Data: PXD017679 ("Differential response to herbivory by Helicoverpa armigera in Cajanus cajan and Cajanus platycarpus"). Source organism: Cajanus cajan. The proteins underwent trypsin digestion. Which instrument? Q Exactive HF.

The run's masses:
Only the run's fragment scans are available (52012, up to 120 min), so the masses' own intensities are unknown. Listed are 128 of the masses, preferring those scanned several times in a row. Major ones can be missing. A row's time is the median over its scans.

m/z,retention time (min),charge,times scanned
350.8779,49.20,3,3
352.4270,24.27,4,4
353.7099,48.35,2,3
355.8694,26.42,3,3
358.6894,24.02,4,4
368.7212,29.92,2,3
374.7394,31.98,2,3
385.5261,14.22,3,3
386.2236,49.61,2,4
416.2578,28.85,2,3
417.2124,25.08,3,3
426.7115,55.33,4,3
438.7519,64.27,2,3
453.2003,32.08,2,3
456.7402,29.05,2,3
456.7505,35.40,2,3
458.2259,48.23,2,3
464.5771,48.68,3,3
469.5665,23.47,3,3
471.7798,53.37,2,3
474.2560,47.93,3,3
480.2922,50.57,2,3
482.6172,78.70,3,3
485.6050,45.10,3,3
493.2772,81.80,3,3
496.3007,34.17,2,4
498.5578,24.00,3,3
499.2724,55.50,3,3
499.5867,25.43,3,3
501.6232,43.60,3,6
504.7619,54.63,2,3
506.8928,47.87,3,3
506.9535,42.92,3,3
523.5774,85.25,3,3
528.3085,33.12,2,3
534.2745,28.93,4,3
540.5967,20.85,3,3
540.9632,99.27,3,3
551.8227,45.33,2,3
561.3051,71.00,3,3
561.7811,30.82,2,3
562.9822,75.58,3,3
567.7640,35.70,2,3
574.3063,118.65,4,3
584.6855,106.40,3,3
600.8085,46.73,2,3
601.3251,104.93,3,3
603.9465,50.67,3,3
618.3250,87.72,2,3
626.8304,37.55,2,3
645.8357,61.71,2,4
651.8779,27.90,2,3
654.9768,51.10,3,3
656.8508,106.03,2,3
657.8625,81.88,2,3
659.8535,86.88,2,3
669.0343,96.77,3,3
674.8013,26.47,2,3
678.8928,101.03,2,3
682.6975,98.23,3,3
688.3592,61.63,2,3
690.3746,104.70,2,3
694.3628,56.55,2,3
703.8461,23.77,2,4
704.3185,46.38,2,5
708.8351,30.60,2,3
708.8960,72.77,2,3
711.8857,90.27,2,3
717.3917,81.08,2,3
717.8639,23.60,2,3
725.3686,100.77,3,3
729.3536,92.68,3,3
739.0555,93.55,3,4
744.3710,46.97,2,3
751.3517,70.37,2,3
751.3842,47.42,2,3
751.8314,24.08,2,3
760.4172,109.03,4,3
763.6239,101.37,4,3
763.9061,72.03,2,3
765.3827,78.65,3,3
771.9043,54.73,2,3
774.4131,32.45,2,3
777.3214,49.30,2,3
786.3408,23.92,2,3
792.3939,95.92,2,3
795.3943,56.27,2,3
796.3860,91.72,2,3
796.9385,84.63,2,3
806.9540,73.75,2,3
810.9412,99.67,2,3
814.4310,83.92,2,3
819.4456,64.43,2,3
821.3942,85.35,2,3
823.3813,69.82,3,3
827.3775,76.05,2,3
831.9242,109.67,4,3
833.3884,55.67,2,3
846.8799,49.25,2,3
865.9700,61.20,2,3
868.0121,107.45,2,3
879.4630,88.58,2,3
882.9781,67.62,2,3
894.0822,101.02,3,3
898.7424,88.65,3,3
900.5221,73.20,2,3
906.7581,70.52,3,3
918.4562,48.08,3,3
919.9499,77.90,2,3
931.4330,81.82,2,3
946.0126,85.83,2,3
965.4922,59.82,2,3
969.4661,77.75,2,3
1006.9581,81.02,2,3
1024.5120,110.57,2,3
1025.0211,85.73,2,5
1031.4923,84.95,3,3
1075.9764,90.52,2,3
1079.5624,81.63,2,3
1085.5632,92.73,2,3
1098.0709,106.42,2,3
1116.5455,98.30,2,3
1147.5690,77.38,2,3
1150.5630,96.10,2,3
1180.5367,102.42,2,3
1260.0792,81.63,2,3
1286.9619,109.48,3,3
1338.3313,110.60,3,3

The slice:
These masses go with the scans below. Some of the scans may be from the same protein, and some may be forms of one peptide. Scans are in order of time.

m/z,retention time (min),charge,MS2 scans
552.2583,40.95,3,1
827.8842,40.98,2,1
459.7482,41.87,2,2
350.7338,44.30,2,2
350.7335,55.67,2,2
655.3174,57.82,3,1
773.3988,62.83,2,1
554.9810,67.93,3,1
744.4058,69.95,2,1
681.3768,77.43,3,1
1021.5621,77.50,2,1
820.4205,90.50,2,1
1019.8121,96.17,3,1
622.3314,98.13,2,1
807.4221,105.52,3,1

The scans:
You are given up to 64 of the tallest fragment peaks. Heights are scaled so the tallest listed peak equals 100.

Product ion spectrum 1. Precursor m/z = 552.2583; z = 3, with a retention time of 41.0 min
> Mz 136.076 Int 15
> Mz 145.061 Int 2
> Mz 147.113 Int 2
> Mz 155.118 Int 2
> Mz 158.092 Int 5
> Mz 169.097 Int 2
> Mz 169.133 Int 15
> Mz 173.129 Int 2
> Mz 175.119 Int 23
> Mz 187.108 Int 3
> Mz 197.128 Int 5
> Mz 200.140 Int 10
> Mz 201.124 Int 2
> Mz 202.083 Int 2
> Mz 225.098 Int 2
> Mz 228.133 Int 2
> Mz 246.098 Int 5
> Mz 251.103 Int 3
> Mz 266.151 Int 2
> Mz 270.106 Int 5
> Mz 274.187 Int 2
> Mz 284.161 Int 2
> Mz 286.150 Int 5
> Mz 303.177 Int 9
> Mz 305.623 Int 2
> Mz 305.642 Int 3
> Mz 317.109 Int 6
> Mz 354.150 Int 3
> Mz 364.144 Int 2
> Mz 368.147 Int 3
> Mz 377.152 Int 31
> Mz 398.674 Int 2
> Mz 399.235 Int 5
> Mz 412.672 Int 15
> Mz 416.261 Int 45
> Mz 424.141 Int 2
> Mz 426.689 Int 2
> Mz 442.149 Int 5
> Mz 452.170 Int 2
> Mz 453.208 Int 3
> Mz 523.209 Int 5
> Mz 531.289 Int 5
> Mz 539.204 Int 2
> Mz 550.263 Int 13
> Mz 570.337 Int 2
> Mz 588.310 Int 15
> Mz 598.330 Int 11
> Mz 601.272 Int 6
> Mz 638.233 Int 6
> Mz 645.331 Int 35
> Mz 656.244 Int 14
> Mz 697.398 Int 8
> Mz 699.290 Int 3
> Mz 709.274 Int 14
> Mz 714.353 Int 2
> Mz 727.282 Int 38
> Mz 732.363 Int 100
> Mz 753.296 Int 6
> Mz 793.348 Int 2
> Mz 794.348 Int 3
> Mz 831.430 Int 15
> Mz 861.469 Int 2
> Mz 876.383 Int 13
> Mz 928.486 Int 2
Candidate peptides:
* GC[+57.0215]HSVDAPVSGGDLGAR (confidence 99%)
Assignments:
  732.36 y8
  416.26 y4
  727.28 b7
  645.33 y7
  175.12 y1
  412.67 b8++
  588.31 y6
  169.13 int PV-CO
  831.43 y9
  709.27 b7-H2O
  656.24 b6
  303.18 y3
  317.11 int SGGD
  638.23 b6-H2O
  531.29 y5
  286.15 y3-NH3
  197.13 int PV
  523.21 b5-H2O
  442.15 b4
  399.24 y4-NH3
  158.09 y1-NH3
  699.29 a7
  187.11 int SV
  364.14 b7++
  225.10 int HS
  714.35 y8-H2O
  202.08 int SGG
  928.49 y10
  266.15 y5++
  145.06 int SG
  169.10 int AP
  424.14 b4-H2O
  284.16 int PVS

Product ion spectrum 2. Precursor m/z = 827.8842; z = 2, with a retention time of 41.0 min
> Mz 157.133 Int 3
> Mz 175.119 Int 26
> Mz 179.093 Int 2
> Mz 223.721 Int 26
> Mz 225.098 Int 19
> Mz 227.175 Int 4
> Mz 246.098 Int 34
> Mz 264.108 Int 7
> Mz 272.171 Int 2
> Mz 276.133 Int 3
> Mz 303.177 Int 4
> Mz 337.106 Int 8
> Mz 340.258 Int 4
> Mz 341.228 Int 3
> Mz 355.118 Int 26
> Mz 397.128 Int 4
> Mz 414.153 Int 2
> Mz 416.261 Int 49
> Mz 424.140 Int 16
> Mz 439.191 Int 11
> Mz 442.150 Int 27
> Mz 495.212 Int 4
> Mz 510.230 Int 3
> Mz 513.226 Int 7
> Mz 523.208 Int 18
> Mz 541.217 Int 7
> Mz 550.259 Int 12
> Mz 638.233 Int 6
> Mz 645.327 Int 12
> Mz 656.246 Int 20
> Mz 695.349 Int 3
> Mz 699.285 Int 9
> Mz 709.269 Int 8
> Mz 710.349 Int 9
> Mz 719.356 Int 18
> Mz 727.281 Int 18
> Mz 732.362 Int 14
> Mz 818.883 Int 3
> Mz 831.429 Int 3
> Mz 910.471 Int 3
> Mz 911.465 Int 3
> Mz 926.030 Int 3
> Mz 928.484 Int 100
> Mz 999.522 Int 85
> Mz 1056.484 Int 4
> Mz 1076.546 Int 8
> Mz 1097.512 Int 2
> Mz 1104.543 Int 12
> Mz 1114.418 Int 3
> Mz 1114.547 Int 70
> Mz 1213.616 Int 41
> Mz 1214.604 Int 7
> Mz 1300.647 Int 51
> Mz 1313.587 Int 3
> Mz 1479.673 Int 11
Same neutral mass as scan 1, in a different charge state and at about the same time. The peaks in common include scan 1's b7, y1, y3, y4, y7, y8, y9 and y10.
Candidate peptides:
* GC[+57.0215]HSVDAPVSGGDLGAR (confidence 99%)
Assignments:
  928.48 y10
  999.52 y11
  1114.55 y12
  1300.65 y14
  416.26 y4
  1213.62 y13
  442.15 b4
  175.12 y1
  355.12 b3
  656.25 b6
  225.10 int HS
  727.28 b7
  523.21 b5-H2O
  719.36 y15++
  424.14 b4-H2O
  732.36 y8
  645.33 y7
  439.19 int HSVD
  699.29 a7
  710.35 y15-H2O++
  337.11 b3-H2O
  709.27 b7-H2O
  513.23 a5
  541.22 b5
  638.23 b6-H2O
  303.18 y3
  911.47 y10-NH3
  818.88 parent-H2O++
  831.43 y9
  910.47 y10-H2O
  1097.51 y12-NH3
  414.15 a4

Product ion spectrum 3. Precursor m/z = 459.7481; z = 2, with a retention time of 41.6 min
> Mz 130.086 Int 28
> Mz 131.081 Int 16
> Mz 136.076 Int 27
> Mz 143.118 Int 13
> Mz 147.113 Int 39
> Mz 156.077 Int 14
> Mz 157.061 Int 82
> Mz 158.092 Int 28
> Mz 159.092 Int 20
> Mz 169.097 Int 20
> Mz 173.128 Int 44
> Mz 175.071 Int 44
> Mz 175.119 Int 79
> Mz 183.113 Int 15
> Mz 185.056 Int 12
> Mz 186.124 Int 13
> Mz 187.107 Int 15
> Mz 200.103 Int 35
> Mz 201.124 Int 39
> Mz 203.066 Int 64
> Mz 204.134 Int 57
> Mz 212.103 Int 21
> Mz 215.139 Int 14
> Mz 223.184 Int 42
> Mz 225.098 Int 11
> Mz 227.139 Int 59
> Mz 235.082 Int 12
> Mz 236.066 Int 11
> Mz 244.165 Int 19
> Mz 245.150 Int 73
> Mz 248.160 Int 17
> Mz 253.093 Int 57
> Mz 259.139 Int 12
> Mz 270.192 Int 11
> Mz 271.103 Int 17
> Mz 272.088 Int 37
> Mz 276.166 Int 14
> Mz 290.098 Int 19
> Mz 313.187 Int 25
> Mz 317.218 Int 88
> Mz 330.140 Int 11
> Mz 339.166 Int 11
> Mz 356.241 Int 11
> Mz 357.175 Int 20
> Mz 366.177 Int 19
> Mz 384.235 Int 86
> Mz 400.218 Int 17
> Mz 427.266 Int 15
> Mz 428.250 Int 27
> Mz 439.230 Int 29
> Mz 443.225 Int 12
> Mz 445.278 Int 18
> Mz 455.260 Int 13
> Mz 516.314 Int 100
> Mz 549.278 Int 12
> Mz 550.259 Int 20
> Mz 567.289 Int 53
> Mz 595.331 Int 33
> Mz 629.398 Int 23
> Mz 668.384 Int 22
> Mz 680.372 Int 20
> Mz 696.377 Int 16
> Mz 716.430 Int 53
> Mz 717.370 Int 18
Candidate peptides:
* SDSIGLAAGK (confidence 99%)
Assignments:
  516.31 y6
  203.07 b2
  204.13 y2
  716.43 y8
  175.07 a2
  147.11 y1
  272.09 b3-H2O
  200.10 int AAG
  130.09 y1-NH3
  313.19 int GLAA
  629.40 y7
  290.10 b3
  187.11 y2-NH3
  186.12 y2-H2O
  185.06 b2-H2O

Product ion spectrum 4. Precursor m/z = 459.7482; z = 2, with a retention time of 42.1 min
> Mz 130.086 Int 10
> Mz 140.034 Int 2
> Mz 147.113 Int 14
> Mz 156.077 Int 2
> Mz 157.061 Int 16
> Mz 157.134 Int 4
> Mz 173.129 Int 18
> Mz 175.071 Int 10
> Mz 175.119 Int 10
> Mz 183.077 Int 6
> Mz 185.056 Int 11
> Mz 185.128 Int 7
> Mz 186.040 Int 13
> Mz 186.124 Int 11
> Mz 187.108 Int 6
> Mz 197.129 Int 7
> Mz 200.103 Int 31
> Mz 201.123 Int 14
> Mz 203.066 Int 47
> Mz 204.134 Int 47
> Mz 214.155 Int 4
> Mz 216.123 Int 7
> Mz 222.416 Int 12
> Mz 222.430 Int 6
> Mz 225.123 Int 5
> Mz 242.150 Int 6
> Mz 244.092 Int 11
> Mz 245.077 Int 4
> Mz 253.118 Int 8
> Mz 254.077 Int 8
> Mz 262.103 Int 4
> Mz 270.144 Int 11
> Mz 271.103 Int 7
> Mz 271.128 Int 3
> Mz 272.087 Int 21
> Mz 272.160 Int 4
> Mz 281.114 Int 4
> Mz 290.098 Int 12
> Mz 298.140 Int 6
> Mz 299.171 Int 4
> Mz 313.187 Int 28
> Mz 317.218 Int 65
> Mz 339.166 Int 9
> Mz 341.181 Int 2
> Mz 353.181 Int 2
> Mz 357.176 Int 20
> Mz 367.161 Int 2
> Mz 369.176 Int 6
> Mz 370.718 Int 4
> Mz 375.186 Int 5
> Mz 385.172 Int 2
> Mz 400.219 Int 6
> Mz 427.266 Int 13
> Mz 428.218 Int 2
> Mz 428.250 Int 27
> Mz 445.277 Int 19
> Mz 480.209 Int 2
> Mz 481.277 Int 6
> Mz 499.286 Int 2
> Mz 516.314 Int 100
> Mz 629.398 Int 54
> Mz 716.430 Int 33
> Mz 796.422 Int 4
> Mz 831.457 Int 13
The same precursor as scan 3. The peaks in common include scan 3's b2, b3, y1, y2, y6, y7 and y8.
Candidate peptides:
* SDSIGLAAGK (confidence 99%)
Assignments:
  516.31 y6
  629.40 y7
  204.13 y2
  203.07 b2
  716.43 y8
  200.10 int AAG
  313.19 int GLAA
  272.09 b3-H2O
  173.13 int SI-CO
  201.12 int SI
  147.11 y1
  831.46 y9
  290.10 b3
  186.12 y2-H2O
  185.06 b2-H2O
  130.09 y1-NH3
  175.07 a2
  185.13 int LA
  187.11 y2-NH3
  242.15 int GLA
  262.10 a3
  157.13 int LA-CO
  385.17 b4-H2O
  499.29 y6-NH3

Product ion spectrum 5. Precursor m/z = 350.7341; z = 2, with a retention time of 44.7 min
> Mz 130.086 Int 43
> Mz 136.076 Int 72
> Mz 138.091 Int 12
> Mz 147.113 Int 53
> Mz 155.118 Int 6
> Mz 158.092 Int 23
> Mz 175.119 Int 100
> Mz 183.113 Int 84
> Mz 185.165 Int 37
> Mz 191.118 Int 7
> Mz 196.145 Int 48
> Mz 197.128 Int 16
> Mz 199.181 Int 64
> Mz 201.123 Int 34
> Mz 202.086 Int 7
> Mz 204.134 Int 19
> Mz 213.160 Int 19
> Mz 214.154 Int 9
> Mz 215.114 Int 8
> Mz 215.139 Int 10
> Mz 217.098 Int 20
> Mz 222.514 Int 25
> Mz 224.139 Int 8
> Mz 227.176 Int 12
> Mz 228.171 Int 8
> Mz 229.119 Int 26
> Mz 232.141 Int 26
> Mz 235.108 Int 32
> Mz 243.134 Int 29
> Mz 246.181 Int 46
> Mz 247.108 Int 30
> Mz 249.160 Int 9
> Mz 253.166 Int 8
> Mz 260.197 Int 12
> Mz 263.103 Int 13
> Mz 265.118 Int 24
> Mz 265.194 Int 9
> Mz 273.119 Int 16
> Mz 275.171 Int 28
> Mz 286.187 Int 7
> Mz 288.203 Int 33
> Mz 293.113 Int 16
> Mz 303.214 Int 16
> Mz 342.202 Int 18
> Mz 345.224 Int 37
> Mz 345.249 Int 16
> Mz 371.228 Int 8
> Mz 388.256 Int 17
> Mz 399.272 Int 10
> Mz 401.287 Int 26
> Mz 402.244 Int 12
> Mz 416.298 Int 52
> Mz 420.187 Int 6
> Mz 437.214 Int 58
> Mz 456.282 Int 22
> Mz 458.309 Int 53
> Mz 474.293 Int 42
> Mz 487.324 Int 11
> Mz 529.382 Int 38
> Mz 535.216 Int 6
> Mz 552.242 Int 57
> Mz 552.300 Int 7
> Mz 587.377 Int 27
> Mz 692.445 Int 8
Candidate peptides:
* LLISLAA (confidence 10%)
* ILISLAA (confidence 10%)
* LLLSLAA (confidence 10%)
* LIISLAA (confidence 10%)
I/L variants: identical fragment masses.
Assignments (best match):
  199.18 a2
  474.29 y5
  587.38 y6
  456.28 y5-H2O
  227.18 b2

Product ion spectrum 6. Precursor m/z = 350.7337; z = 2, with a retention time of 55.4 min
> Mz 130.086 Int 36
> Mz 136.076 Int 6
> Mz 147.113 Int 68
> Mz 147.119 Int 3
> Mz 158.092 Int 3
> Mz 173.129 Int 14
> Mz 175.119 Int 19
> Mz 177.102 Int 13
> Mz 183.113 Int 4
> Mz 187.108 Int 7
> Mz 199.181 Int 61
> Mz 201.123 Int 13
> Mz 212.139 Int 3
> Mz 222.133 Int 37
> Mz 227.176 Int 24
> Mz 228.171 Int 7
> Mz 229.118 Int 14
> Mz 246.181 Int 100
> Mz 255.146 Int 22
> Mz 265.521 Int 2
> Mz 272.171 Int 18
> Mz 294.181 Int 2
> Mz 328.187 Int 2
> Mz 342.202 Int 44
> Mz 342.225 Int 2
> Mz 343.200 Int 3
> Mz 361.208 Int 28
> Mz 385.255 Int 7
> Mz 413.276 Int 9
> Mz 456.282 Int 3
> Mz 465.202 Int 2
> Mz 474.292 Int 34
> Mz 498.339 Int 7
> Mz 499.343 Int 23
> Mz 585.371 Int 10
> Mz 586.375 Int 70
Candidate peptides:
* LLISLAA (confidence 10%)
* ILISLAA (confidence 10%)
* LLLSLAA (confidence 10%)
* LIISLAA (confidence 10%)
I/L variants: identical fragment masses.
Assignments (best match):
  199.18 a2
  474.29 y5
  361.21 y4
  227.18 b2
  456.28 y5-H2O
  343.20 y4-H2O
  342.23 parent-NH3++

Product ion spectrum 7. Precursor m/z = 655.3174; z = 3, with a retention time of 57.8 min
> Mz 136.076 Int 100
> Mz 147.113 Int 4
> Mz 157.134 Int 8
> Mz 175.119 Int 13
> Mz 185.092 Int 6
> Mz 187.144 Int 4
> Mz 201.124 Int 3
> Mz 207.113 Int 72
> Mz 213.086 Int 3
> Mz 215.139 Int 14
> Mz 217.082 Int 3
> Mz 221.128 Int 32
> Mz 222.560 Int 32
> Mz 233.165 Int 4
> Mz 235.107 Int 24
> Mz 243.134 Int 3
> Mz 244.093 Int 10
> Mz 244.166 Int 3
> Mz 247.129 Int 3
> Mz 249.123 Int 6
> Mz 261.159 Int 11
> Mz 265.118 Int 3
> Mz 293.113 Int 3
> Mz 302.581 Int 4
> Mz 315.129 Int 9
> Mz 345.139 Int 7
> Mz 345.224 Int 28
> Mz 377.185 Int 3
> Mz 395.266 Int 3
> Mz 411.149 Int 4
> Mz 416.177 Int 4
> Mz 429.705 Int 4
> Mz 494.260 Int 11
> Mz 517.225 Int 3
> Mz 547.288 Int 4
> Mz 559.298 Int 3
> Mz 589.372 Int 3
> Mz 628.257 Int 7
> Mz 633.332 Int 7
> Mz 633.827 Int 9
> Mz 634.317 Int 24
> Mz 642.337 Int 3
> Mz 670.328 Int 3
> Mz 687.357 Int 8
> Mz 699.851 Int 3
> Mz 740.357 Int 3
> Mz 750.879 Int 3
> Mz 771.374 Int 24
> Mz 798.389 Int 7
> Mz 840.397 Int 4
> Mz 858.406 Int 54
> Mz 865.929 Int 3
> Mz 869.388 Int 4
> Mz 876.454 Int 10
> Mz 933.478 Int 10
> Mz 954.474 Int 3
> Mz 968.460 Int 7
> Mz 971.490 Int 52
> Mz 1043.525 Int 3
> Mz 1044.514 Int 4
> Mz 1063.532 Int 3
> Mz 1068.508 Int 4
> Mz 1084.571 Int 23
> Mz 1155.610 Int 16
Candidate peptides:
* AYETTDQAILSHSSDLGR (confidence 99%)
Assignments:
  136.08 imm Y
  207.11 a2
  858.41 y8
  971.49 y9
  345.22 y3
  771.37 y7
  634.32 y6
  235.11 b2
  1084.57 y10
  1155.61 y11
  175.12 y1
  244.09 int DQ
  633.83 y12-NH3++
  315.13 int DQA
  345.14 int TDQ
  633.33 y12-H2O++
  840.40 y8-H2O
  416.18 int TDQA
  547.29 y5
  429.71 y8++
  201.12 int LS
  265.12 int YE-CO
  293.11 int YE
  377.19 y7-H2O++
  217.08 int TD
  699.85 y13++
  642.34 y12++

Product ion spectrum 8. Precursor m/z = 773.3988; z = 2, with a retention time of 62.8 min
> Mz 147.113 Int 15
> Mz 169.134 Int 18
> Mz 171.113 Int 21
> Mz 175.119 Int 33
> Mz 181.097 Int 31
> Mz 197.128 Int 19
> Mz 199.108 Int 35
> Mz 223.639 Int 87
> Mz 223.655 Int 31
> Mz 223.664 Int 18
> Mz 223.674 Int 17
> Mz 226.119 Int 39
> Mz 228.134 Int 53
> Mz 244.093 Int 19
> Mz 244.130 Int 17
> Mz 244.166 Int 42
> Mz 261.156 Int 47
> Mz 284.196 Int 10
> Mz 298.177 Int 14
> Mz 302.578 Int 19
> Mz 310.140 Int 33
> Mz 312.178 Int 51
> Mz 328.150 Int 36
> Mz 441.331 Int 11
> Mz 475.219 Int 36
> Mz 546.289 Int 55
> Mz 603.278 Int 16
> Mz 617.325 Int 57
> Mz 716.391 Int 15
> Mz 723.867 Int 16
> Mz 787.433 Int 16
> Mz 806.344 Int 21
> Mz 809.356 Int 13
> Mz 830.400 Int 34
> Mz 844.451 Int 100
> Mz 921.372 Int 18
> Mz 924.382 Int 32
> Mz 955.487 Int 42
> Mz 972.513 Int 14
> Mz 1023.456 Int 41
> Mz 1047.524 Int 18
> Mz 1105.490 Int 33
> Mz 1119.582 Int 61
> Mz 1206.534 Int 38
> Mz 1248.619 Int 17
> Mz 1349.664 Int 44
Candidate peptides:
* VPTEFQGAVAGDLNK (confidence 99%)
Assignments:
  844.45 y9
  1119.58 y11
  617.33 y6
  546.29 y5
  228.13 int LN
  261.16 y2
  1349.66 y13
  955.49 y10-NH3
  328.15 int PTE
  475.22 int PTEF
  199.11 int PT
  830.40 b8
  310.14 int PTE-H2O
  181.10 int PT-H2O
  171.11 int AV
  244.09 int AGD
  197.13 b2
  169.13 a2
  1248.62 y12
  244.13 y2-NH3
  787.43 y8
  723.87 y14++
  603.28 int PTEFQ
  147.11 y1
  716.39 y7
  972.51 y10
  298.18 b3

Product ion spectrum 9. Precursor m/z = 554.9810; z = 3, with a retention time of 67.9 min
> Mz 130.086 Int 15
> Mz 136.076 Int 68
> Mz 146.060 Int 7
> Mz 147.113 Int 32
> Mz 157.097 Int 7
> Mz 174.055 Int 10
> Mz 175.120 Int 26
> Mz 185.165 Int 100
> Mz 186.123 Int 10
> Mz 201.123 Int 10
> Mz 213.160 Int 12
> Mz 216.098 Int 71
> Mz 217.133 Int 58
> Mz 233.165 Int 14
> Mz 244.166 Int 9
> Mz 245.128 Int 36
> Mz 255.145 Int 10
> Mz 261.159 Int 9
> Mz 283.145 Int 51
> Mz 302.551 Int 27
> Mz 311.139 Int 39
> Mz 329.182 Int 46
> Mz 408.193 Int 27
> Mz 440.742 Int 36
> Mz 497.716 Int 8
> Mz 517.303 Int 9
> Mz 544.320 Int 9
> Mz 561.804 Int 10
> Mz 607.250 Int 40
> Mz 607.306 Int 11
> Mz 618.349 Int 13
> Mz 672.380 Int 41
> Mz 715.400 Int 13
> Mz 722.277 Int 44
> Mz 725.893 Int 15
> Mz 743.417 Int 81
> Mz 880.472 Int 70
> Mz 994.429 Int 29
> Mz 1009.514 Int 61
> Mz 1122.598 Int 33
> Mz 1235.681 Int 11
Candidate peptides:
* LVSQLLEHAQAQVAR (confidence 99%)
Assignments:
  185.17 a2
  743.42 y7
  216.10 int SQ
  880.47 y8
  1009.51 y9
  329.18 int SQL
  672.38 y6
  440.74 y8++
  1122.60 y10
  175.12 y1
  725.89 y13++
  618.35 y11++
  213.16 b2
  1235.68 y11
  561.80 y10++
  544.32 y5

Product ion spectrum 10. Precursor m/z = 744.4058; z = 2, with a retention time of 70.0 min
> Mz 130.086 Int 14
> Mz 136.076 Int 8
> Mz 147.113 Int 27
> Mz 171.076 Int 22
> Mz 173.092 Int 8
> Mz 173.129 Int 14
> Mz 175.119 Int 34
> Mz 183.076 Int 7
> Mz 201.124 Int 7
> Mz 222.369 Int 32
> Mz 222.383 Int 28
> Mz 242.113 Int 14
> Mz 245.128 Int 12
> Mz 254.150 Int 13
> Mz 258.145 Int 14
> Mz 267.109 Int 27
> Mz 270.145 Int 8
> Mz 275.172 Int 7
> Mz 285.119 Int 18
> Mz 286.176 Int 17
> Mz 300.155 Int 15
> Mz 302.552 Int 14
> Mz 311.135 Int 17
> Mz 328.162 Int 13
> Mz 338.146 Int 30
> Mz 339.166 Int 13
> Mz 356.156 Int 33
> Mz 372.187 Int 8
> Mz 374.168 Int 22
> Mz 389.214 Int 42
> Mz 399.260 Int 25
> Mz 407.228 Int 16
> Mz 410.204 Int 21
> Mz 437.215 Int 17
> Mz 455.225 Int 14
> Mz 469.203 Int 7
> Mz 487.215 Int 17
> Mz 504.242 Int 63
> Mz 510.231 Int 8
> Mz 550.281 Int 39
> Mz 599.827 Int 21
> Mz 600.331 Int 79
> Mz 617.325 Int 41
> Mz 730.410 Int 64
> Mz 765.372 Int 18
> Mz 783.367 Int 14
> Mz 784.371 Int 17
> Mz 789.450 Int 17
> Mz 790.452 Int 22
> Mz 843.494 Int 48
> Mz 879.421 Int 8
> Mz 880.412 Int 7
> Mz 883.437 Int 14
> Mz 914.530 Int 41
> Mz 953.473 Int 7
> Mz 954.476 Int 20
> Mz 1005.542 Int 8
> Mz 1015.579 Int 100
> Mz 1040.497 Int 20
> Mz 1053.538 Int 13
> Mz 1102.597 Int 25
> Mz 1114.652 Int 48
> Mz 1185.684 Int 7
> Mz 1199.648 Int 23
Candidate peptides:
* GGSTAVTAILIN[+0.9840]NQK (confidence 98%)
Assignments:
  1015.58 y9
  730.41 y6
  504.24 y4
  1114.65 y10
  843.49 y7
  389.21 y3
  617.33 y5
  914.53 y8
  356.16 b5-H2O
  147.11 y1
  399.26 int TAIL
  374.17 b5
  285.12 b4-H2O
  487.22 y4-NH3
  286.18 int TAI
  173.13 int VT-CO
  258.15 y2-NH3
  130.09 y1-NH3
  455.23 b6-H2O
  173.09 int TA
  372.19 y3-NH3
  275.17 y2
  201.12 int VT
  1185.68 y11

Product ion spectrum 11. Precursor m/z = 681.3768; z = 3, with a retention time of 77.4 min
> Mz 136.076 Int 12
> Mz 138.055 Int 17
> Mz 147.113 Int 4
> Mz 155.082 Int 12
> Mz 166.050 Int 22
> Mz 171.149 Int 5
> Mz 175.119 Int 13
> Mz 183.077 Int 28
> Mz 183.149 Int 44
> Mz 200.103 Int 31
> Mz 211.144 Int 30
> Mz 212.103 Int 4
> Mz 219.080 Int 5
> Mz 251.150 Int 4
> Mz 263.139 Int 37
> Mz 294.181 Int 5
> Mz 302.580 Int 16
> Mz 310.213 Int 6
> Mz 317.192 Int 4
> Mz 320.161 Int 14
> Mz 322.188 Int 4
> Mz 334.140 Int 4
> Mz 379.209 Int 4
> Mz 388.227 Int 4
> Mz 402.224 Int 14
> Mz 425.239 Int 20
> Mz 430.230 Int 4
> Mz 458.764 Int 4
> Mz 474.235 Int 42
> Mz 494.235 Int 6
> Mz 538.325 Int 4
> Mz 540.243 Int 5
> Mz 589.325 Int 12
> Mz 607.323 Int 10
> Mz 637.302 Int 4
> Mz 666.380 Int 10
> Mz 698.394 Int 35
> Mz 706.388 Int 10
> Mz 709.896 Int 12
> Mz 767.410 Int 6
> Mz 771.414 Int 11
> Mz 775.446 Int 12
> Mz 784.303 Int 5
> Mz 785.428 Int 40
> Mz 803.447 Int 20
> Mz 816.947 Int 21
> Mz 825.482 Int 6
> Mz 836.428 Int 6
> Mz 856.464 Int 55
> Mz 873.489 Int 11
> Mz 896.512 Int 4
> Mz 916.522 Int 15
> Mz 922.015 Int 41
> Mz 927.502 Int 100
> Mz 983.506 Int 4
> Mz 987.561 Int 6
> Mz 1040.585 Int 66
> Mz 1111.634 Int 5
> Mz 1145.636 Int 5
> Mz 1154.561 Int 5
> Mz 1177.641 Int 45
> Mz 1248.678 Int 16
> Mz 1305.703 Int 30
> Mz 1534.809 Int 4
Candidate peptides:
* AQPLVDLGAHLAASPNAVAAR (confidence 99%)
Assignments:
  927.50 y10
  1040.59 y11
  856.46 y9
  1177.64 y12
  183.15 int PL-CO
  922.02 y19++
  785.43 y8
  698.39 y7
  200.10 b2
  211.14 int PL
  1305.70 y14
  183.08 b2-NH3
  816.95 y17++
  425.24 int PLVD
  1248.68 y13
  175.12 y1
  589.33 y12++
  709.90 y15++
  873.49 y18++
  767.41 y16++
  310.21 int PLV
  538.33 int PLVDL
  212.10 int PN
  322.19 int AHL
  251.15 int HL
  379.21 int LGAH
  317.19 y3

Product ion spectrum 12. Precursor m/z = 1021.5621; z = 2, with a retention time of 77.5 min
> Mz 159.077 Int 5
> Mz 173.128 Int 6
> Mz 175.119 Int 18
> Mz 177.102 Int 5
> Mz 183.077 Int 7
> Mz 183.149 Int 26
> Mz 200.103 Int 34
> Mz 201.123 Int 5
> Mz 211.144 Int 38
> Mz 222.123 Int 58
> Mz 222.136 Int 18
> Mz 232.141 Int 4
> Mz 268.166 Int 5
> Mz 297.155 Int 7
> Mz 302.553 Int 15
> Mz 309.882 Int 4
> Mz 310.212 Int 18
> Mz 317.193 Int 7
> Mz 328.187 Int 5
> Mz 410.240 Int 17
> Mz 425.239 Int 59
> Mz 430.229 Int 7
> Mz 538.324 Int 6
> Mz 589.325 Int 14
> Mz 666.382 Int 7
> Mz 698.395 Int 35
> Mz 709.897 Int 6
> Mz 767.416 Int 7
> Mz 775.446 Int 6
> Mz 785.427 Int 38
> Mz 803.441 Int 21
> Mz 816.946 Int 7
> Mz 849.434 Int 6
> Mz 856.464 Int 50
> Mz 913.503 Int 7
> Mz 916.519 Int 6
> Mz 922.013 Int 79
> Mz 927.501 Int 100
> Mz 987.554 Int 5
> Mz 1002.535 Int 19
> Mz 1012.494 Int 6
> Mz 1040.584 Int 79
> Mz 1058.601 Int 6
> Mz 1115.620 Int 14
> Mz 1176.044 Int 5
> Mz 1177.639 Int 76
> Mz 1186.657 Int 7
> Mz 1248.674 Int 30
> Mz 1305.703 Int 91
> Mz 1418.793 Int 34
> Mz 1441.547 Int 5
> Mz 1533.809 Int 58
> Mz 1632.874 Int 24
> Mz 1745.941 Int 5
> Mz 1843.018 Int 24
The same neutral mass as scan 11, at another charge and at about the same time. Shared peaks include scan 11's y12, y12++, y13, y14, y15++, y16++, y17++ and y19++.
Candidate peptides:
* AQPLVDLGAHLAASPNAVAAR (confidence 99%)
Assignments:
  927.50 y10
  1305.70 y14
  1040.58 y11
  922.01 y19++
  1177.64 y12
  425.24 int PLVD
  1533.81 y16
  856.46 y9
  785.43 y8
  211.14 int PL
  698.40 y7
  1418.79 y15
  200.10 b2
  1248.67 y13
  183.15 int PL-CO
  1632.87 y17
  1843.02 y19
  1002.54 b10
  175.12 y1
  310.21 int PLV
  410.24 b4
  1115.62 b11
  589.33 y12++
  816.95 y17++
  297.16 b3
  183.08 b2-NH3
  1186.66 b12
  767.42 y16++
  317.19 y3
  913.50 y19-NH3++
  709.90 y15++
  538.32 int PLVDL
  159.08 int AS
  328.19 int LVD

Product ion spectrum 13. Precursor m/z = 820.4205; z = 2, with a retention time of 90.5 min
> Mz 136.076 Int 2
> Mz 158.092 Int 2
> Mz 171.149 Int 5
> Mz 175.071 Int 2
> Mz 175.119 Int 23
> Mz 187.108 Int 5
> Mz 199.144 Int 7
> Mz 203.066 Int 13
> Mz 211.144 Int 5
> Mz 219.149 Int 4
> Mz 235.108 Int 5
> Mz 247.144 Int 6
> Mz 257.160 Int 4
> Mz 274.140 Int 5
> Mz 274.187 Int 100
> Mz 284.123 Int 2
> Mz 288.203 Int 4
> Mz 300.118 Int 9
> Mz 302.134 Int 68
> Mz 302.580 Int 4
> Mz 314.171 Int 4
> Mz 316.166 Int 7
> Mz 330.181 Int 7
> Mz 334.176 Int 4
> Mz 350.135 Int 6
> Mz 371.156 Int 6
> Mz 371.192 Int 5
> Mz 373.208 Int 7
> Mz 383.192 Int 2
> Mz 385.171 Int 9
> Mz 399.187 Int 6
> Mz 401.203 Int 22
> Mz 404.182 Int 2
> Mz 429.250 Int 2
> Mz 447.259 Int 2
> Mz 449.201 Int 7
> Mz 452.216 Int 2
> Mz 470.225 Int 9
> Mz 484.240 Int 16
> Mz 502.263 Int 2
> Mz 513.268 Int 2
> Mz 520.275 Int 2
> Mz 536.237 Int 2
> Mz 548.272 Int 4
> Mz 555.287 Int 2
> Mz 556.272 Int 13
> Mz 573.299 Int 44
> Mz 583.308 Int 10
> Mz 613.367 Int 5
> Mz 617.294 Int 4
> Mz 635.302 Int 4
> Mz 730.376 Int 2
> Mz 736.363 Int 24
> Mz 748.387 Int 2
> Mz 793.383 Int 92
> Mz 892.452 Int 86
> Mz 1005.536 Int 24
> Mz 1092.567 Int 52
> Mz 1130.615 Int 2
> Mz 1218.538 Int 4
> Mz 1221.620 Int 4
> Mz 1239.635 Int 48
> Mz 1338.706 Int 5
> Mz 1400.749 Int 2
Candidate peptides:
* SDVVFSIVGYPSDVR (confidence 99%)
Assignments:
  274.19 y2
  793.38 y7
  892.45 y8
  302.13 b3
  1092.57 y10
  1239.64 y11
  573.30 y5
  1005.54 y9
  736.36 y6
  175.12 y1
  401.20 b4
  203.07 b2
  556.27 y5-NH3
  300.12 int PSD
  373.21 a4
  199.14 int VV
  316.17 int VFS-H2O
  399.19 int PSDV
  247.14 int VF
  235.11 int FS
  171.15 int VV-CO
  1338.71 y12
  274.14 a3
  548.27 b5
  617.29 b6-H2O
  1221.62 y11-H2O
  334.18 int VFS
  314.17 int DVV
  635.30 b6
  257.16 y2-NH3
  219.15 int VF-CO
  136.08 imm Y
  730.38 b7-H2O
  748.39 b7
  158.09 y1-NH3
  555.29 y5-H2O
  520.28 a5
  175.07 a2
  284.12 b3-H2O
  383.19 b4-H2O
  447.26 int VFSI

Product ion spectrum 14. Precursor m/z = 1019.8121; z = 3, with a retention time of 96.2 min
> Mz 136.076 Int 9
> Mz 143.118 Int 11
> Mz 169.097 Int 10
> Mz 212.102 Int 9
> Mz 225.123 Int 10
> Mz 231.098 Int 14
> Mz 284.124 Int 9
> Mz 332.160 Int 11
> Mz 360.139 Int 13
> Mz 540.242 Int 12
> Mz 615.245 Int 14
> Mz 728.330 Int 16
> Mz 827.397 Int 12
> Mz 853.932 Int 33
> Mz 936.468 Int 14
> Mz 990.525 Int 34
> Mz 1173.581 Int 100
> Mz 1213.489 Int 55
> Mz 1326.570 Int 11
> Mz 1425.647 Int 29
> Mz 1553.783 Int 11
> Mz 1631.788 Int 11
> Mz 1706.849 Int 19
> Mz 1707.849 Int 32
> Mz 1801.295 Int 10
Candidate peptides:
* AYYFHGSSGENIVTEEVPADMEALVAEK with an M+1 precursor (confidence 60%)
Assignments:
  1173.58 y11
  1213.49 b11
  1425.65 b13
  231.10 int TE
  615.25 int PADMEA
  360.14 int TEE
  1631.79 y15
  1326.57 b12
  169.10 int PA
  284.12 int PAD
  136.08 imm Y

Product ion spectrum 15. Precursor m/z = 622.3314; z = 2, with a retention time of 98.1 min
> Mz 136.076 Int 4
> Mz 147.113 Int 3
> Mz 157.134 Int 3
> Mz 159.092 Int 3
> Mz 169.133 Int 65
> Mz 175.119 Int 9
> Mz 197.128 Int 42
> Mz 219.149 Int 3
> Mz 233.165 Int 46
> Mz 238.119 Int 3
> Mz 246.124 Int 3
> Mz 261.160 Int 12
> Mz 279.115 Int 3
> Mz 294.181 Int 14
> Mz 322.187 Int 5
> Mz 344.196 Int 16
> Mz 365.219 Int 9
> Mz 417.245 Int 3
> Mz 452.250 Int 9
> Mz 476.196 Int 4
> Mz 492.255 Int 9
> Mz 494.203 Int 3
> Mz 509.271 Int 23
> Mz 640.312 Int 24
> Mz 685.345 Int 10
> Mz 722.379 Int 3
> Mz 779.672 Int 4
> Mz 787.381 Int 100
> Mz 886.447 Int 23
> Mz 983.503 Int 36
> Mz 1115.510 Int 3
Candidate peptides:
* FIPVFMGSAFK (confidence 99%)
Assignments:
  787.38 y7
  169.13 int PV-CO
  233.17 a2
  197.13 int PV
  983.50 y9
  640.31 y6
  886.45 y8
  509.27 y5
  344.20 int PVF
  294.18 y2
  261.16 b2
  492.26 y9++
  365.22 y3
  452.25 y4
  147.11 y1
  279.12 int FM

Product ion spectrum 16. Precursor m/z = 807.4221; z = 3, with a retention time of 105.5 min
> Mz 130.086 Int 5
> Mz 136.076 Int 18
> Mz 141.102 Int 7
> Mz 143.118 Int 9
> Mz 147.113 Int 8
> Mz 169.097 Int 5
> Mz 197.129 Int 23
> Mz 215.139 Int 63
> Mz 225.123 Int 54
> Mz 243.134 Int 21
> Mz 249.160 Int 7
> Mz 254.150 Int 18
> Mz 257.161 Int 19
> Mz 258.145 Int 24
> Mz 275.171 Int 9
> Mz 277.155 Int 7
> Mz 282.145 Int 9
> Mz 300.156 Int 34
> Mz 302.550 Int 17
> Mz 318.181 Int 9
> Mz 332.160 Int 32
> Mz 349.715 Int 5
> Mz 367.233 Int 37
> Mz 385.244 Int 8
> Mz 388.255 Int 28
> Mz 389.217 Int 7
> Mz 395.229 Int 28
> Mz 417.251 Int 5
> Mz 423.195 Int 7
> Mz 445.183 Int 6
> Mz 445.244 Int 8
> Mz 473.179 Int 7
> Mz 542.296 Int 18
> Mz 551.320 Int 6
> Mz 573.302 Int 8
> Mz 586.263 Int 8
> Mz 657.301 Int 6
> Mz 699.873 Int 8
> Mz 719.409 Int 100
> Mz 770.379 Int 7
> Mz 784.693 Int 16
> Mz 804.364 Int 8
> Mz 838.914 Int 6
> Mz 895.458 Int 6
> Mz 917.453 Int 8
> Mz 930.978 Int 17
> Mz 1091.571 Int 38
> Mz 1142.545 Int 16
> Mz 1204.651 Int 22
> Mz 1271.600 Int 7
Candidate peptides:
* ELGLFAIYDGHLGDTVPAYLQK (confidence 99%)
Assignments:
  719.41 y6
  215.14 a2
  225.12 b2-H2O
  1091.57 y10
  300.16 b3
  332.16 int PAY
  395.23 b4-H2O
  388.26 y3
  258.15 y2-NH3
  197.13 int VP
  1204.65 y11
  243.13 b2
  257.16 y2-H2O
  136.08 imm Y
  542.30 b5-H2O
  930.98 y17++
  275.17 y2
  318.18 int GLF
  282.15 b3-H2O
  573.30 int PAYLQ
  147.11 y1
  699.87 y13++
  445.24 int PAYL
  141.10 int PA-CO
  249.16 int IY-CO
  473.18 int YDGH
  423.20 int DGHL
  389.22 int GLFA
  277.16 int IY
  895.46 y16++
  551.32 y4
  838.91 y15++
  130.09 y1-NH3
  169.10 int PA

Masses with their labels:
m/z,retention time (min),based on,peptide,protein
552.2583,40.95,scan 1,GC[+57.0215]HSVDAPVSGGDLGAR,Oxidoreductase ykwC (A0A151TKA0)
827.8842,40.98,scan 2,GC[+57.0215]HSVDAPVSGGDLGAR,Oxidoreductase ykwC (A0A151TKA0)
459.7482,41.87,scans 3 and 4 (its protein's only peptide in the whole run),SDSIGLAAGK,Lysine-specific demethylase 5B (A0A151SD89) (rests on one peptide)
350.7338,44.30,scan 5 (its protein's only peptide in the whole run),LLISLAA (only a guess),"Retrovirus-related Pol polyprotein from transposon TNT 1-94 (A0A151T5R4), if the peptide is right (rests on one peptide)"
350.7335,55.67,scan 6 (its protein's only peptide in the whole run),LLISLAA (only a guess),"Retrovirus-related Pol polyprotein from transposon TNT 1-94 (A0A151T5R4), if the peptide is right (rests on one peptide)"
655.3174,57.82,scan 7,AYETTDQAILSHSSDLGR,protein-serine/threonine phosphatase (A0A151T0P9)
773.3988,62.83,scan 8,VPTEFQGAVAGDLNK,"Elongation factor G, mitochondrial (A0A151SGJ9)"
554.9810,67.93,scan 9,LVSQLLEHAQAQVAR,Eukaryotic translation initiation factor 3 subunit E (A0A151U319)
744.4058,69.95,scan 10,GGSTAVTAILIN[+0.9840]NQK,protein-serine/threonine phosphatase (A0A151T0P9)
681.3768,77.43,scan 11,AQPLVDLGAHLAASPNAVAAR,Oxidoreductase ykwC (A0A151TKA0)
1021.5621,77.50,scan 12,AQPLVDLGAHLAASPNAVAAR,Oxidoreductase ykwC (A0A151TKA0)
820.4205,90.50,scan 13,SDVVFSIVGYPSDVR,Oxidoreductase ykwC (A0A151TKA0)
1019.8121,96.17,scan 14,AYYFHGSSGENIVTEEVPADMEALVAEK with an M+1 precursor (uncertain),"Elongation factor G, mitochondrial (A0A151SGJ9), if the peptide is right"
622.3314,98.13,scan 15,FIPVFMGSAFK,"Elongation factor G, mitochondrial (A0A151SGJ9)"
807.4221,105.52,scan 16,ELGLFAIYDGHLGDTVPAYLQK,protein-serine/threonine phosphatase (A0A151T0P9)

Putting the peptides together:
- Scans 1, 2, 11, 12 and 13: 3 peptides of Oxidoreductase ykwC (KK1_023824, A0A151TKA0). These scans cover residues 65-100 and 142-158 of its 329 residues.
- Scans 7, 10 and 16: 3 peptides of protein-serine/threonine phosphatase (KK1_022968, A0A151T0P9). These scans cover residues 32-53 and 76-108 of its 252 residues.
- Scans 8 and 15: 2 peptides of Elongation factor G, mitochondrial (KK1_000101, A0A151SGJ9). These scans cover residues 310-320 and 667-681 of its 753 residues. Scan 14 may belong here too.